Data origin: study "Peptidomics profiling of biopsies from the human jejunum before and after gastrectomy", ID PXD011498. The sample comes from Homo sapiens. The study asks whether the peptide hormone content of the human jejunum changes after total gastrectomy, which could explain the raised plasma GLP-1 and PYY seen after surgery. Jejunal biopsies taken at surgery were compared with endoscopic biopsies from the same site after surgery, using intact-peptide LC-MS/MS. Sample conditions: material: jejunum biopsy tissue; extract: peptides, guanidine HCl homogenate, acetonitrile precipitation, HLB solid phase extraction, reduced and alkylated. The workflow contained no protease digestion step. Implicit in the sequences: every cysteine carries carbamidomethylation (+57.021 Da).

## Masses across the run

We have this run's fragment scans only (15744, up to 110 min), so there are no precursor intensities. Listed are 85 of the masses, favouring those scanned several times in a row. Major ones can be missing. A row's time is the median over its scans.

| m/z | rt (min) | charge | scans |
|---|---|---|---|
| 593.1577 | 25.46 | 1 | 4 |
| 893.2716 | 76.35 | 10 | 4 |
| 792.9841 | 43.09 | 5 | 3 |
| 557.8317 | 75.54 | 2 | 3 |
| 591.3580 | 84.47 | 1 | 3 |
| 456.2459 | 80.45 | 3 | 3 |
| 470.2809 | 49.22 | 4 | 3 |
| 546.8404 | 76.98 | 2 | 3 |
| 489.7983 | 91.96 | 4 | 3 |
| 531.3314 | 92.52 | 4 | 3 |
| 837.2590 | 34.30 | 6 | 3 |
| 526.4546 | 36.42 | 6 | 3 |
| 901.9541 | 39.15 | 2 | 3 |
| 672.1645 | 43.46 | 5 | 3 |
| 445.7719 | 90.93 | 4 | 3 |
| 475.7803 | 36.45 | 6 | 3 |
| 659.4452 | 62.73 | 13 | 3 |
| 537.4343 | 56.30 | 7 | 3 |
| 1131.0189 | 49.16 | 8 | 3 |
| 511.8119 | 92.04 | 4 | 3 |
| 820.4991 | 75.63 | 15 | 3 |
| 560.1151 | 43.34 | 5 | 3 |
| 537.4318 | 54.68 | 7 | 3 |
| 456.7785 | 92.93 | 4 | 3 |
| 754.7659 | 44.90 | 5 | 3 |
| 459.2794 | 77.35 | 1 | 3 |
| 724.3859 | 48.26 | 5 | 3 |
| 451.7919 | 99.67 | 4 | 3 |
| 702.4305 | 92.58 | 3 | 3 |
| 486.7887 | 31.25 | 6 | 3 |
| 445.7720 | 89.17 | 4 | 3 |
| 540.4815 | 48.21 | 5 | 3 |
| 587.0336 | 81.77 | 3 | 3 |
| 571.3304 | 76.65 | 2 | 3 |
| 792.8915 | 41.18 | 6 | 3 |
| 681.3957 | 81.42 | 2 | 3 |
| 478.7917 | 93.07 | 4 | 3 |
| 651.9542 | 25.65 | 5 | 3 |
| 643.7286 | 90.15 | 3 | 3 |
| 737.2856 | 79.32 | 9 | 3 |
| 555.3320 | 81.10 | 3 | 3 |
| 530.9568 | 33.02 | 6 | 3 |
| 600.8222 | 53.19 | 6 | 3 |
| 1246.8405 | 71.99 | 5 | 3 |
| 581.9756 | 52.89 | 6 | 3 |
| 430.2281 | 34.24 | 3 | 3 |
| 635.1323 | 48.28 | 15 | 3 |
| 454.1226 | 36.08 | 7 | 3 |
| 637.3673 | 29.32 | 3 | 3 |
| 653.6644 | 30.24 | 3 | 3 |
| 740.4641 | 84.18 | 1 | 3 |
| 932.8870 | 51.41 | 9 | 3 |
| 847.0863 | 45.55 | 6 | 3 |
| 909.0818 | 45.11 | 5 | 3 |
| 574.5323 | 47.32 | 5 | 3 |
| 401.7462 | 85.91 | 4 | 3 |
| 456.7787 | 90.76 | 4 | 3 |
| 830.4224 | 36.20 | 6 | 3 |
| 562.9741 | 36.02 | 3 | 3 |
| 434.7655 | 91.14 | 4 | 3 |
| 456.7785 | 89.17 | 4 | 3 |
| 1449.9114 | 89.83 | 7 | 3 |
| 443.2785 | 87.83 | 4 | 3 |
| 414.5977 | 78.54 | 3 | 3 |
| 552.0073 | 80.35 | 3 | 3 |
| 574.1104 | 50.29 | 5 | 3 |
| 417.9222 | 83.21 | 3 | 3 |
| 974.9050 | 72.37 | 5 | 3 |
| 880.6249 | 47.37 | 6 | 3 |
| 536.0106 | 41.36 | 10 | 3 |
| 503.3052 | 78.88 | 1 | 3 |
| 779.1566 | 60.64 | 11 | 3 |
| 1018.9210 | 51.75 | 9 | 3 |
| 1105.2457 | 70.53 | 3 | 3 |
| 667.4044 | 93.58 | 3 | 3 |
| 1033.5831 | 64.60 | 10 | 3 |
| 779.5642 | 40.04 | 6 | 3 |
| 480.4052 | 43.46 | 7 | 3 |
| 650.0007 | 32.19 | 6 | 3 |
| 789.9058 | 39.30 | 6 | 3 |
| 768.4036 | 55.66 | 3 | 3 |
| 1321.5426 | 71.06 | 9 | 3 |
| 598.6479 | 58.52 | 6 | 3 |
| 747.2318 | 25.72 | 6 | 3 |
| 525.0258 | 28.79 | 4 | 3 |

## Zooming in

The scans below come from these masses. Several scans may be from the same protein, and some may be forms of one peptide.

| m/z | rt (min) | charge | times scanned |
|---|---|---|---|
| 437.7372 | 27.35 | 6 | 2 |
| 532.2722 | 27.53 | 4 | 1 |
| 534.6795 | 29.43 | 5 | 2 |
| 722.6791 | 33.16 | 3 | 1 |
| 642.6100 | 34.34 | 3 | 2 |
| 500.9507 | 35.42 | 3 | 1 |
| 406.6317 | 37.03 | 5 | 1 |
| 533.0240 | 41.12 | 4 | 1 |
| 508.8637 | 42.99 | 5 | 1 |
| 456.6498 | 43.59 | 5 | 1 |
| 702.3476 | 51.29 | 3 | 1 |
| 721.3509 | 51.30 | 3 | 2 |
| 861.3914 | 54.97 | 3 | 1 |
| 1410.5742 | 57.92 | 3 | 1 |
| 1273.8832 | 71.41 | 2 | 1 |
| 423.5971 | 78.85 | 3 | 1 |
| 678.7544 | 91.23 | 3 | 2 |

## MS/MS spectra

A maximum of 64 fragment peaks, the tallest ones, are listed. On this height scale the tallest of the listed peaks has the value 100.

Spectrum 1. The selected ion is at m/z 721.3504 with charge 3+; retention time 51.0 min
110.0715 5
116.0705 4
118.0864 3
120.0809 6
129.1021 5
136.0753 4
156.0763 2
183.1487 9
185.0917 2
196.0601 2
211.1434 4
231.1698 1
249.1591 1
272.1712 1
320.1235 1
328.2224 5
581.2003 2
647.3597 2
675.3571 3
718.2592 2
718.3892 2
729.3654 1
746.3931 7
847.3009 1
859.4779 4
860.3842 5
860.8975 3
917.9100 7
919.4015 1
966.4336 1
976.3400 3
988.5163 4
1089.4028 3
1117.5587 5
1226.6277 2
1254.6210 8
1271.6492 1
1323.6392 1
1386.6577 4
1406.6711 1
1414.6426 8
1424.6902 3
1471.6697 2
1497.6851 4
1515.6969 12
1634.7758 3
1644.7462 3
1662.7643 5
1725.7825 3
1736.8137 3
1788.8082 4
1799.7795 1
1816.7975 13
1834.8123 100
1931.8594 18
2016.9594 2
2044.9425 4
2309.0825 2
Labelled peaks: 118.09 y1 +V, 231.17 y2 +I, 328.22 y3 +P, 675.36 b6, 746.39 b7 +A, 859.48 b8 +I, 988.52 b9 +E, 1117.56 b10 +E, 1254.62 b11 +H, 1414.64 b12 +C, 1515.70 b13 +T, 1662.76 b14 +F, 1834.81 b16 +GD, 917.91 b16²⁺, 1931.86 b17 +P, 966.43 b17²⁺, 2044.94 b18 +I, 2016.96 y17-NH3, 729.37 b7-NH3, 1497.69 b13-H2O, 1644.75 b14-H2O, 1816.80 b16-H2O, 647.36 a6, 1226.63 a11, 1386.66 a12, 1634.78 a14, 183.15 int PI-CO, 211.14 int PI, 320.12 int FGD, 110.07 Imm-H, 120.08 Imm-F, 136.08 Imm-Y
Potential peptides:
1. GARYNLAIEEHCTFGDPIV - confident, 99%
Source protein: Cathepsin Z (CTSZ, Q9UBR2)

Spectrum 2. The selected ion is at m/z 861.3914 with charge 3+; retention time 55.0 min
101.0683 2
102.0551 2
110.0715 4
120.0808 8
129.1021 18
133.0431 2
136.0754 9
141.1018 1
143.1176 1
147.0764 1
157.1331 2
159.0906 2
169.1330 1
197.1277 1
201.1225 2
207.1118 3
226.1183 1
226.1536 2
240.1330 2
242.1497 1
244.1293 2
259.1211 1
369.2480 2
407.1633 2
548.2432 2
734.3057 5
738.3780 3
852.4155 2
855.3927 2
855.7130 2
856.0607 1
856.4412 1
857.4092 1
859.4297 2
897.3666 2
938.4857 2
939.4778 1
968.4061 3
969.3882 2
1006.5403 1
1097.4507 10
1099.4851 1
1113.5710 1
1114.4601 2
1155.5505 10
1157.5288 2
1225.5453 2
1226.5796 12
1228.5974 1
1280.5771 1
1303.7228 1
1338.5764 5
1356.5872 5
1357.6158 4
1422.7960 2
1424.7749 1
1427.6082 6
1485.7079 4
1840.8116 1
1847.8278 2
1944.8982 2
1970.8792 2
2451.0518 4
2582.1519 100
Labelled peaks: 738.38 y6, 938.49 y8 +SL, 1155.55 y10 +GC, 1226.58 y11 +A, 1357.62 y12 +M, 1485.71 y13 +K, 548.24 b4, 734.31 b6 +AD, 897.37 b7 +Y, 968.41 b8 +A, 1097.45 b9 +E, 1225.55 b10 +K, 1356.59 b11 +M, 1427.61 b12 +A, 2451.05 b21, 244.13 y4-NH3²⁺, 1338.58 b11-H2O, 102.06 a1, 855.39 prec-H2O³⁺, 855.71 prec-NH3³⁺, 2582.15 prec, 120.08 Imm-F, 133.04 Imm-C(cam), 136.08 Imm-Y
Potential peptides:
1. ERFDADYAEKMAGCSLSFRSEL - confident, 99%
Source protein: Sulfotransferase 1A1 (SULT1A1, P50225) (or a close relative)

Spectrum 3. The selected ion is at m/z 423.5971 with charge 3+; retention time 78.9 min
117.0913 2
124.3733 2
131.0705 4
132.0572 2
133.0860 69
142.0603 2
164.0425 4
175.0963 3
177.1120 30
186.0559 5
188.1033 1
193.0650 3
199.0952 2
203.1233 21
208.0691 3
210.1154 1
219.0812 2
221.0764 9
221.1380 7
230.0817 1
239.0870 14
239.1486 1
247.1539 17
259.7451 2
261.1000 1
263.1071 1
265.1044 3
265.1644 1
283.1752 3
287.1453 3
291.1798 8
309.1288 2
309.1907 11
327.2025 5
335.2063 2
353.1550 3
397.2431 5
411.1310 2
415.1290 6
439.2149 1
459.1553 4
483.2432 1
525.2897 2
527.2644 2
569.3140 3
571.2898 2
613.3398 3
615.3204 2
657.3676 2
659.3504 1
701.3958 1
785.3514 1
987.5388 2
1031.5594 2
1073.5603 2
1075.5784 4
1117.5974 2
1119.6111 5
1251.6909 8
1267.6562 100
Labelled peaks: none
Potential peptides: unknown

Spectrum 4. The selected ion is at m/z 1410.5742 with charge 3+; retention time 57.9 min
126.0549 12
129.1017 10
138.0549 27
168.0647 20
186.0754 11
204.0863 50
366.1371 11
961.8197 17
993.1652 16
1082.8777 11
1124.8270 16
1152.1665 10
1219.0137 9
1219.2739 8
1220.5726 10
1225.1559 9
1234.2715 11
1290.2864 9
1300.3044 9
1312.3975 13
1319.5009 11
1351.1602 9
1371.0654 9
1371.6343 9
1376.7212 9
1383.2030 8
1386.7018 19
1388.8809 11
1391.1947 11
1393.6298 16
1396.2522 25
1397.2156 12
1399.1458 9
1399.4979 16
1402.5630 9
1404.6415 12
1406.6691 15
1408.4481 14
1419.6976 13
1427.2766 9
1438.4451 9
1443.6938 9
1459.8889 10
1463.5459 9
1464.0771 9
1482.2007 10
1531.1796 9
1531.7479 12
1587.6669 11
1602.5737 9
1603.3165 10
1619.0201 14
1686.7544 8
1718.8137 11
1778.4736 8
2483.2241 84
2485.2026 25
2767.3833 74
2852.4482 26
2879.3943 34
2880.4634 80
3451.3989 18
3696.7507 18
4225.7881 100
Labelled peaks: none
Potential peptides: not identified

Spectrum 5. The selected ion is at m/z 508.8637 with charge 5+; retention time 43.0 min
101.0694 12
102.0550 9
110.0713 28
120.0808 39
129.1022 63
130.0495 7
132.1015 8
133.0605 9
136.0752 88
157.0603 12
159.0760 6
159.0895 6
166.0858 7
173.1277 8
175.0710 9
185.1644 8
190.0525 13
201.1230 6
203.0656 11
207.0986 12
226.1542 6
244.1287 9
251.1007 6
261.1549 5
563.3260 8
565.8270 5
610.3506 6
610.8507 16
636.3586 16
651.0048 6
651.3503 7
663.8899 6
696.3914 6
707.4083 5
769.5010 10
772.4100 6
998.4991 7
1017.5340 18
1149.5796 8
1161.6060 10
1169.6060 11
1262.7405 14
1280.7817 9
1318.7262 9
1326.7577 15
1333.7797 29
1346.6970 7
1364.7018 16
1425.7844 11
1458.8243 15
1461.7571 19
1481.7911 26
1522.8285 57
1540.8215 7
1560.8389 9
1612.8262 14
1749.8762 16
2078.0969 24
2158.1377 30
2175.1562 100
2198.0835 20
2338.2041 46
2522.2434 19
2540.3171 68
Labelled peaks: 244.13 y2 +PQ, 636.36 y5 +HRV, 1318.73 y11, 1481.79 y12 +Y, 1612.83 y13 +M, 1749.88 y14 +H, 2078.10 y17 +KSL, 2175.16 y18 +P, 2338.20 y19 +Y, 1169.61 y19²⁺, 203.07 b2 +SD, 2198.08 b18, 130.05 y1-NH3, 651.35 y11-NH3²⁺, 2158.14 y18-NH3, 175.07 a2, 173.13 int SL-CO, 201.12 int SL, 226.15 int PK, 563.33 int PKSLH, 101.07 Imm-Q, 110.07 Imm-H, 136.08 Imm-Y
Potential peptides:
1. SDYPKSLHMYANRLLDHRVPQ - confident, 99%
Source protein: Apolipoprotein B-100 (APOB, P04114)

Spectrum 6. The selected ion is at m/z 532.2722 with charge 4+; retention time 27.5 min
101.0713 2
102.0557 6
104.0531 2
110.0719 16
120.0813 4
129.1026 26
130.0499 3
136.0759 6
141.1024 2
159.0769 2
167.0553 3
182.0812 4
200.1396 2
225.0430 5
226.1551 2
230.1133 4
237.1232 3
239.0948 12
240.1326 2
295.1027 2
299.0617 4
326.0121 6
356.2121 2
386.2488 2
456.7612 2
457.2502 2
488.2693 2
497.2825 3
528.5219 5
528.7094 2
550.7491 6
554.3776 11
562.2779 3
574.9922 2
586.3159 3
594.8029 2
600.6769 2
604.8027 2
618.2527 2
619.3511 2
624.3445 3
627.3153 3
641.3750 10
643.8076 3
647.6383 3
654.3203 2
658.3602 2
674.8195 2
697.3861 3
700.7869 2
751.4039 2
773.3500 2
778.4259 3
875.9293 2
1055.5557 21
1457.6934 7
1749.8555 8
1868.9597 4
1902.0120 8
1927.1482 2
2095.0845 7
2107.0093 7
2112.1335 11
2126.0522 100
Labelled peaks: 230.11 y2 +PN, 457.25 y4 +RA, 641.38 y6 +LA, 778.43 y7 +H, 562.28 y10²⁺ +ANC, 643.81 y11²⁺ +Y, 386.25 b3 +TRK, 356.21 b6²⁺ +PVE, 594.80 b10²⁺, 674.82 b11²⁺ +C, 624.34 y6-NH3, 2126.05 prec, 102.06 Imm-E, 110.07 Imm-H, 136.08 Imm-Y
Potential peptides:
1. TRKPVEEYANCHLARAPN - probable, 90%
Source protein: Serotransferrin (TF, P02787)

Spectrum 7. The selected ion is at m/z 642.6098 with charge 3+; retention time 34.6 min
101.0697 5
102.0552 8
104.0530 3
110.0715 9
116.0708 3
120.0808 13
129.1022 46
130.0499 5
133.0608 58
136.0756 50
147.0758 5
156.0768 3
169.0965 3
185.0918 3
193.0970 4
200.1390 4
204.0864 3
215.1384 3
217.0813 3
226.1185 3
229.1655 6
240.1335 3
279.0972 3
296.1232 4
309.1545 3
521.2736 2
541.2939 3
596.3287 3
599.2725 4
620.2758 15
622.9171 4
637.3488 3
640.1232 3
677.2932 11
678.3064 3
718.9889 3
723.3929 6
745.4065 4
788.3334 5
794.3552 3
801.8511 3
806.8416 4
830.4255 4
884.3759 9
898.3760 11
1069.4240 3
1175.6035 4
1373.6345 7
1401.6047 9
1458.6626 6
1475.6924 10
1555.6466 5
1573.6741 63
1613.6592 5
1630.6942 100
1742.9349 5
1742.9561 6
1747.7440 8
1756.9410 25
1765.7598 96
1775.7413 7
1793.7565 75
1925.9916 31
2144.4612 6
Labelled peaks: 133.06 y1 +N, 296.12 y2 +Y, 620.28 b6, 677.29 b7 +G, 599.27 b12²⁺, 1573.67 b16, 1630.69 b17 +G, 1793.76 b18 +Y, 279.10 y2-NH3, 1069.42 y11-NH3, 1555.65 b16-H2O, 1613.66 b17-NH3, 806.84 b17-H2O²⁺, 1775.74 b18-H2O, 1765.76 a18, 120.08 Imm-F, 136.08 Imm-Y
Potential peptides:
1. FRGGSDGYGSGRGFGDGYN - probable, 90%
Source protein: Heterogeneous nuclear ribonucleoproteins A2/B1 (HNRNPA2B1, P22626)

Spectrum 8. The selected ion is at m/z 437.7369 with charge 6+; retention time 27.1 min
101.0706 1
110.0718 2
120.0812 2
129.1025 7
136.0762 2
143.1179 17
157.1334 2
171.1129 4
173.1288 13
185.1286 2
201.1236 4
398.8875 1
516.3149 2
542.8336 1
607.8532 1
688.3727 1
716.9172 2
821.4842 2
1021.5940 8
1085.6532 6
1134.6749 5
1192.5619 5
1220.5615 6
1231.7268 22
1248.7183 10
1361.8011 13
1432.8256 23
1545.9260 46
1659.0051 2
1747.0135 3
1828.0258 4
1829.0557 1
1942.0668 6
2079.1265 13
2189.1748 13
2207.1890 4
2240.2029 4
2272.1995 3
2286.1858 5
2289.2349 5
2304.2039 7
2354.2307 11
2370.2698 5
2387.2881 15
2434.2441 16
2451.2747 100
Labelled peaks: 1021.59 y9, 1134.67 y10 +L, 1231.73 y11 +P, 1828.03 y16, 1942.07 y17 +N, 2079.13 y18 +H, 2207.19 y19 +Q, 2354.23 y20 +M[Oxidation], 2451.27 y21 +P, 171.11 b2 +AV, 607.85 y11-NH3²⁺, 2189.17 y19-H2O, 2387.29 y21-CH4SO, 2434.24 y21-NH3, 143.12 a2, 173.13 int TV-CO, 201.12 int TV, 101.07 Imm-Q, 110.07 Imm-H, 120.08 Imm-F
Potential peptides:
1. AVPM[Oxidation]QHNNRPTQPLKGRTVRASF - probable, 85%
Source protein: Carbonic anhydrase 1 (CA1, P00915)

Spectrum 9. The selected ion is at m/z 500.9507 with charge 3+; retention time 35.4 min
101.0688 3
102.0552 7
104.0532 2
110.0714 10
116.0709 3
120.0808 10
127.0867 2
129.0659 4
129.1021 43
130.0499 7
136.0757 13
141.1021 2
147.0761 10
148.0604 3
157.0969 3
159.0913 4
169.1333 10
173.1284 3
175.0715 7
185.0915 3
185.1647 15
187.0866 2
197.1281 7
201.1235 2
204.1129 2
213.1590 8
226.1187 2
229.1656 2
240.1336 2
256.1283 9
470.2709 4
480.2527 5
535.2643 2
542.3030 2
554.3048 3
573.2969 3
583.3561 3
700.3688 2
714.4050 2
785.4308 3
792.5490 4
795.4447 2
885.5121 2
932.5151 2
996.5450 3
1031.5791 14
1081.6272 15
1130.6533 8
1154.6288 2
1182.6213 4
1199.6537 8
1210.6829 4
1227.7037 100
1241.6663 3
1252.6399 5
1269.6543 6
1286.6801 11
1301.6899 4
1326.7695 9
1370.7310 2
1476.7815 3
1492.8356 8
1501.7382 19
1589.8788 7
Labelled peaks: 147.08 y1 +Q, 932.52 y8, 1031.58 y9 +V, 1130.65 y10 +V, 1227.70 y11 +P, 1326.77 y12 +V, 175.07 b2 +SS, 129.07 y1-H2O, 130.05 y1-NH3, 1210.68 y11-NH3, 256.13 b3-H2O
Potential peptides:
1. SSVPVVLRVKSSDQ - probable, 90%
Source protein: Translation initiation factor eIF2B subunit delta (EIF2B4, Q9UI10)

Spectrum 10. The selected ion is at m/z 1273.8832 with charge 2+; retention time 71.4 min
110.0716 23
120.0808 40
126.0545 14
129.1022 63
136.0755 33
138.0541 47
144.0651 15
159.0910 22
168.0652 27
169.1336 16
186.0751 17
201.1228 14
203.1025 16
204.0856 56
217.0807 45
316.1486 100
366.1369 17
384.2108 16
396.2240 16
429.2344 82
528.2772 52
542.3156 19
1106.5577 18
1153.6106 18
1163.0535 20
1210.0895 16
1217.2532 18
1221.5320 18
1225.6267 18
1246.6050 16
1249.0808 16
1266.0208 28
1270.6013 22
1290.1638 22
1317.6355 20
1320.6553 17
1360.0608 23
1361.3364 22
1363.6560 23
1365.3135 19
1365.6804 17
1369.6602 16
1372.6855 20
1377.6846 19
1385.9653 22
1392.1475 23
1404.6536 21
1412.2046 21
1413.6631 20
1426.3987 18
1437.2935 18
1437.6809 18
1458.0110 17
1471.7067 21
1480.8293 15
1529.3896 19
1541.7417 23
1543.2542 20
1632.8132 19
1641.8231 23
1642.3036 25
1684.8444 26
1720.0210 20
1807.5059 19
Labelled peaks: none
Potential peptides: no reliable match

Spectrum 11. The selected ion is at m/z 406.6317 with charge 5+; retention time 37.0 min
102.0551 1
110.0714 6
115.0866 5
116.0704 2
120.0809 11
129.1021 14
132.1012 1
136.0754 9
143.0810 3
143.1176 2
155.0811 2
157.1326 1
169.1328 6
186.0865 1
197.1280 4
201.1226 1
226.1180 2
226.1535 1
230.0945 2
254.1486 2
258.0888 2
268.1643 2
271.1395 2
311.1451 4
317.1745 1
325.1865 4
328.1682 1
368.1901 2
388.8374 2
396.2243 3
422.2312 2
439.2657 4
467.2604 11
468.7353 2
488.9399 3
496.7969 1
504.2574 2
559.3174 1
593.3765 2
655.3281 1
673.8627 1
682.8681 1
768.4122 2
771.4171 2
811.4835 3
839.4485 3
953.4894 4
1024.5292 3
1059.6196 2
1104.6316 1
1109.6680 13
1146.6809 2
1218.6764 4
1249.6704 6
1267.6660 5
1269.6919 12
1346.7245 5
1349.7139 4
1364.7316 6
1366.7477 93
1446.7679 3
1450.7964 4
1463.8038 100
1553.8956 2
Labelled peaks: 197.13 y3²⁺ +FKV, 1109.67 y9, 1269.69 y10 +C, 1366.75 y11 +P, 1463.80 y12 +P, 143.08 b2 +AA, 271.14 b4 +AG, 368.19 b5 +P, 467.26 b6 +V, 1349.71 y11-NH3, 1446.77 y12-NH3, 115.09 a2, 439.27 a6, 155.08 int GP, 226.12 int AGP, 230.09 int PC-CO, 254.15 int GPV, 258.09 int PC, 325.19 int AGPV, 110.07 Imm-H, 120.08 Imm-F
Potential peptides:
1. AAAGPVVPPCPGRIRHFKV - confident, 99%
Source protein: Alpha-2-HS-glycoprotein (AHSG, P02765)

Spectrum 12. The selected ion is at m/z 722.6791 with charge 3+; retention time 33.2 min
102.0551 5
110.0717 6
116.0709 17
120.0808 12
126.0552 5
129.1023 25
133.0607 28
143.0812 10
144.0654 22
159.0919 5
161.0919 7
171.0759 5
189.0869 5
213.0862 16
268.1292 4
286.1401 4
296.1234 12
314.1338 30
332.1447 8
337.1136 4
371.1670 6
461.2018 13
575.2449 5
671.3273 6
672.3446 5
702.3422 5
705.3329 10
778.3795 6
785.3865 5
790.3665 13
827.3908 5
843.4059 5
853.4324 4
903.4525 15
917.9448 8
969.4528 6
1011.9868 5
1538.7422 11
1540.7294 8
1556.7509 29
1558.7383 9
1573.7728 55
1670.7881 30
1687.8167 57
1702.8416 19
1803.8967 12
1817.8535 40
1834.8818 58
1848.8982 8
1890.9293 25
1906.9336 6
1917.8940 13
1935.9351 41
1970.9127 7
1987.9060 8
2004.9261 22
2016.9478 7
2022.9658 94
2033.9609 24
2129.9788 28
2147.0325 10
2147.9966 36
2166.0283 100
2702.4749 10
Labelled peaks: 133.06 y1 +N, 575.24 y5, 790.37 y7 +SK, 903.45 y8 +L, 1573.77 y13, 1687.82 y14 +N, 1834.88 y15 +F, 917.94 y15²⁺, 1935.94 y16 +T, 2022.97 y17 +S, 1011.99 y17²⁺, 144.07 b1 +[Acetyl]-T, 332.14 b3 +ST, 1848.90 b15, 2033.96 b17 +GQ, 1556.75 y13-NH3, 778.38 y13-H2O²⁺, 1670.79 y14-NH3, 1817.85 y15-NH3, 213.09 b2-H2O, 314.13 b3-H2O, 461.20 b4-H2O, 2016.95 b17-NH3, 116.07 a1, 2166.03 prec, 161.09 int ST-CO, 171.08 int ST-H2O, 189.09 int ST, 671.33 int PRECK, 102.06 Imm-E, 120.08 Imm-F
Potential peptides:
1. [Acetyl]-TSTFNPRECKLSKQEGQN - confident, 99%
Source protein: Na(+)/H(+) exchange regulatory cofactor NHE-RF3 (PDZK1, Q5T2W1)

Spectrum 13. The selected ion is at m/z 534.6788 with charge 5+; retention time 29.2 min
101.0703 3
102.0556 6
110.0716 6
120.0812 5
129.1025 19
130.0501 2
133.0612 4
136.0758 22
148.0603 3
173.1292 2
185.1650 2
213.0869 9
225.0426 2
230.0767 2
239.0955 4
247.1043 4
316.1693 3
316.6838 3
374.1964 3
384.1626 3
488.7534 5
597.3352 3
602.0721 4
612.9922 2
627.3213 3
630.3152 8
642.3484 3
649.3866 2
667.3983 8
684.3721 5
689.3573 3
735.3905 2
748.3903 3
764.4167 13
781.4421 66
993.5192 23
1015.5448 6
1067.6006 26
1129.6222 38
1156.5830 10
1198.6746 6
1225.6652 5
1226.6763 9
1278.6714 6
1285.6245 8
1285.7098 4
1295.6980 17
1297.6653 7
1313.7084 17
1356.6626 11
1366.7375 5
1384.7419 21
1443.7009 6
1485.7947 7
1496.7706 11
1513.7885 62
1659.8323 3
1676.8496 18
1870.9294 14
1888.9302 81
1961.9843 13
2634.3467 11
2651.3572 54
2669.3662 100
Labelled peaks: 133.06 y1 +N, 247.10 y2 +N, 384.16 y3 +H, 781.44 y6 +LRK, 993.52 y8 +PD, 1156.58 y9 +Y, 1285.62 y10 +E, 1356.66 y11 +A, 1443.70 y12 +S, 1129.62 b9, 1226.68 b10 +P, 1313.71 b11 +S, 1384.74 b12 +A, 1513.79 b13 +E, 1676.85 b14 +Y, 1888.93 b16 +PD, 630.32 b16³⁺, 230.08 y2-NH3, 764.42 y6-NH3, 488.75 y8-NH3²⁺, 1015.54 b8-NH3, 1295.70 b11-H2O, 1366.74 b12-H2O, 1496.77 b13-NH3, 748.39 b13-H2O²⁺, 1659.83 b14-NH3, 1870.93 b16-H2O, 1198.67 a10, 1285.71 a11, 1485.79 a13, 2669.37 prec, 213.09 int PD, 102.06 Imm-E, 110.07 Imm-H, 136.08 Imm-Y
Potential peptides:
1. ASERRRLYPPSAEYPDLRKHNN - probable, 90%
Source protein: Creatine kinase U-type, mitochondrial (CKMT1A, P12532)

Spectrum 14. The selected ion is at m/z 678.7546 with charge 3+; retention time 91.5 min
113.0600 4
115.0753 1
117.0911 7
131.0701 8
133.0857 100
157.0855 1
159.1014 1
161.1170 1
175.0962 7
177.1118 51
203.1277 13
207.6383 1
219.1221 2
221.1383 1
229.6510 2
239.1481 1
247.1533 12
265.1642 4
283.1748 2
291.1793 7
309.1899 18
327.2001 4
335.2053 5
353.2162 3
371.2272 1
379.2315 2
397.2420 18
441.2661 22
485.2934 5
Labelled peaks: none
Potential peptides: unknown

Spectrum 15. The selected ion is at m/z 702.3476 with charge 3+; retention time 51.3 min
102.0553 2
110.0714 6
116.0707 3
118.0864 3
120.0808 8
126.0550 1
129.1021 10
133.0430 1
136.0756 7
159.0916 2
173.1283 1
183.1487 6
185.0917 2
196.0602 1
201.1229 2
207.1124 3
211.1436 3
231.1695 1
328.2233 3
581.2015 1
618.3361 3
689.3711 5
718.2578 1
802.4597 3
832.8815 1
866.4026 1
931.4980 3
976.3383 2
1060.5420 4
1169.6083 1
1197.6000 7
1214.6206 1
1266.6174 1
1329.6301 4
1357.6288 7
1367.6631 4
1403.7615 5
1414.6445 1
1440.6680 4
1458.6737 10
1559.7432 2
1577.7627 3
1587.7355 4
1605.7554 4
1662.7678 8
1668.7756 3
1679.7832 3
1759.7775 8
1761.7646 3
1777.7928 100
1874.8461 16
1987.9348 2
Against scan 1, this peptide measures about 57.01 Da lighter. Recurring here: that scan's y1, y2 and y3. Moved by the same mass: that scan's b6 to 618.34 (b5 here), b7 to 689.37 (b6 here), b8 to 802.46 (b7 here), b9 to 931.50 (b8 here), b10 to 1060.54 (b9 here).
Labelled peaks: 118.09 y1 +V, 231.17 y2 +I, 328.22 y3 +P, 618.34 b5, 689.37 b6 +A, 802.46 b7 +I, 931.50 b8 +E, 1060.54 b9 +E, 1197.60 b10 +H, 1357.63 b11 +C, 1458.67 b12 +T, 1605.76 b13 +F, 1662.77 b14 +G, 1777.79 b15 +D, 1874.85 b16 +P, 1987.93 b17 +I, 1440.67 b12-H2O, 1587.74 b13-H2O, 1759.78 b15-H2O, 1169.61 a10, 1329.63 a11, 183.15 int PI-CO, 211.14 int PI, 102.06 Imm-E, 110.07 Imm-H, 120.08 Imm-F, 133.04 Imm-C(cam), 136.08 Imm-Y
Potential peptides:
1. ARYNLAIEEHCTFGDPIV - probable, 90%
Source protein: Cathepsin Z (CTSZ, Q9UBR2)

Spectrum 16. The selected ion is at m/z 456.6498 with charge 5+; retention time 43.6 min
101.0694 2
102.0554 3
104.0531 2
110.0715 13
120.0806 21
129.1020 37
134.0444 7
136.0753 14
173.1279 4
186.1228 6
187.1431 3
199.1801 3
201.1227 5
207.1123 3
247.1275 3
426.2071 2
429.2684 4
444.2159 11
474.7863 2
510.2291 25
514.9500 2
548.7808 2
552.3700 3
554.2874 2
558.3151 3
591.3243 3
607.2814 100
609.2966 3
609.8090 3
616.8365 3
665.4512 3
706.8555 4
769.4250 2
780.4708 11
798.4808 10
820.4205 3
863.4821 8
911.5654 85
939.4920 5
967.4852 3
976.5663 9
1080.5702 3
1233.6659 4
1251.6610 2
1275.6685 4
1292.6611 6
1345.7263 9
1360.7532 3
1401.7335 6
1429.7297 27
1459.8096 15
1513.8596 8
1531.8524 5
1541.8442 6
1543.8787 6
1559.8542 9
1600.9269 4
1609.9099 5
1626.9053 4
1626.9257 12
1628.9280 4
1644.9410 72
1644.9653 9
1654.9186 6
Labelled peaks: 510.23 y4, 607.28 y5 +P, 1459.81 y12, 186.12 b2 +GK, 820.42 b7, 967.49 b8 +F, 1080.57 b9 +I, 1345.73 b11 +HK, 1559.85 b13 +IT, 558.32 b14³⁺ +L, 591.32 y10-H2O²⁺, 1541.84 b13-H2O, 1654.92 b14-H2O, 939.49 a8, 1531.85 a13, 426.21 int PGRD, 102.06 Imm-E, 110.07 Imm-H, 120.08 Imm-F, 136.08 Imm-Y
Potential peptides:
1. GKVKYDEFIHKITLPGRDY - probable, 90%
Source protein: Calmodulin-like protein 4 (CALML4, Q96GE6)

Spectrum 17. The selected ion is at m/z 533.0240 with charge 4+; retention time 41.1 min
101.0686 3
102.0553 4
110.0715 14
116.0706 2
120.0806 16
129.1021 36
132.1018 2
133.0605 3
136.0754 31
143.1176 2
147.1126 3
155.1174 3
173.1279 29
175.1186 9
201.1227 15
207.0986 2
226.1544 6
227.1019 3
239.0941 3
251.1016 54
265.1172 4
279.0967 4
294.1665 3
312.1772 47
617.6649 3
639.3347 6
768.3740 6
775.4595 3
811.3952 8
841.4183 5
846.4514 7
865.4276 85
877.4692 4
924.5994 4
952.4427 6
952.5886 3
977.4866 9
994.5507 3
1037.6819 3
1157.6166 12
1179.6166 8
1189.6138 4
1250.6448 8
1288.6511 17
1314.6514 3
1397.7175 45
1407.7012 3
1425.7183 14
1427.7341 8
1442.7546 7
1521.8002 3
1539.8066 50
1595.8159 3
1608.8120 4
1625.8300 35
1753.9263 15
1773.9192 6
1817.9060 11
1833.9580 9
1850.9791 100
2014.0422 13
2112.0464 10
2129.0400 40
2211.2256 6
Labelled peaks: 175.12 y1 +R, 312.18 y2 +H, 994.55 y8, 1157.62 y9 +Y, 1288.65 y10 +M, 1425.72 y11 +H, 1625.83 y13 +SL, 1753.93 y14 +K, 877.47 y14²⁺, 1850.98 y15 +P, 617.66 y15³⁺, 2014.04 y16 +Y, 279.10 b2 +DY, 841.42 b7, 1817.91 b15, 294.17 y2-H2O, 1407.70 y11-H2O, 1608.81 y13-NH3, 1833.96 y15-NH3, 251.10 a2, 173.13 int SL-CO, 201.12 int SL, 226.15 int PK, 110.07 Imm-H, 136.08 Imm-Y
Potential peptides:
1. DYPKSLHMYANRLLDHR - confident, 99%
Source protein: Apolipoprotein B-100 (APOB, P04114)

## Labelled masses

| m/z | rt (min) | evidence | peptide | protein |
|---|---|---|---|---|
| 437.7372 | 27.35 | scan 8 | AVPM[Oxidation]QHNNRPTQPLKGRTVRASF | CA1 |
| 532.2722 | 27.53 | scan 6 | TRKPVEEYANCHLARAPN | TF |
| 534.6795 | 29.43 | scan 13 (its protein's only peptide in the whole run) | ASERRRLYPPSAEYPDLRKHNN | CKMT1A (rests on one peptide) |
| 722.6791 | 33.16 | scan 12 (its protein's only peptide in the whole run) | [Acetyl]-TSTFNPRECKLSKQEGQN | PDZK1 (rests on one peptide) |
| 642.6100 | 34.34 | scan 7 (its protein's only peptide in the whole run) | FRGGSDGYGSGRGFGDGYN | HNRNPA2B1 (rests on one peptide) |
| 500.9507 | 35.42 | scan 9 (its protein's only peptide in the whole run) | SSVPVVLRVKSSDQ | EIF2B4 (rests on one peptide) |
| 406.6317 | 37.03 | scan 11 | AAAGPVVPPCPGRIRHFKV | AHSG |
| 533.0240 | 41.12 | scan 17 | DYPKSLHMYANRLLDHR | APOB |
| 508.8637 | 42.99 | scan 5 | SDYPKSLHMYANRLLDHRVPQ | APOB |
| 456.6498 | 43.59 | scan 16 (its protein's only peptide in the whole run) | GKVKYDEFIHKITLPGRDY | CALML4 (rests on one peptide) |
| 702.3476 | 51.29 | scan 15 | ARYNLAIEEHCTFGDPIV | CTSZ |
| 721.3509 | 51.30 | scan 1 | GARYNLAIEEHCTFGDPIV | CTSZ |
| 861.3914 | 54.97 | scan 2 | ERFDADYAEKMAGCSLSFRSEL | SULT1A1 (or a close relative) |
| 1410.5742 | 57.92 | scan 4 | unknown | - |
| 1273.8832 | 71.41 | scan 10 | unknown | - |
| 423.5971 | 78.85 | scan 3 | unknown | - |
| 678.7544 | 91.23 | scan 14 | unknown | - |

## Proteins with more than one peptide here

- Scans 1 and 15: 2 peptides of Cathepsin Z (CTSZ, Q9UBR2). These scans cover residues 285-303 of its 303 residues.
- Scans 5 and 17: 2 peptides of Apolipoprotein B-100 (APOB, P04114). These scans cover residues 1198-1218 of its 4563 residues.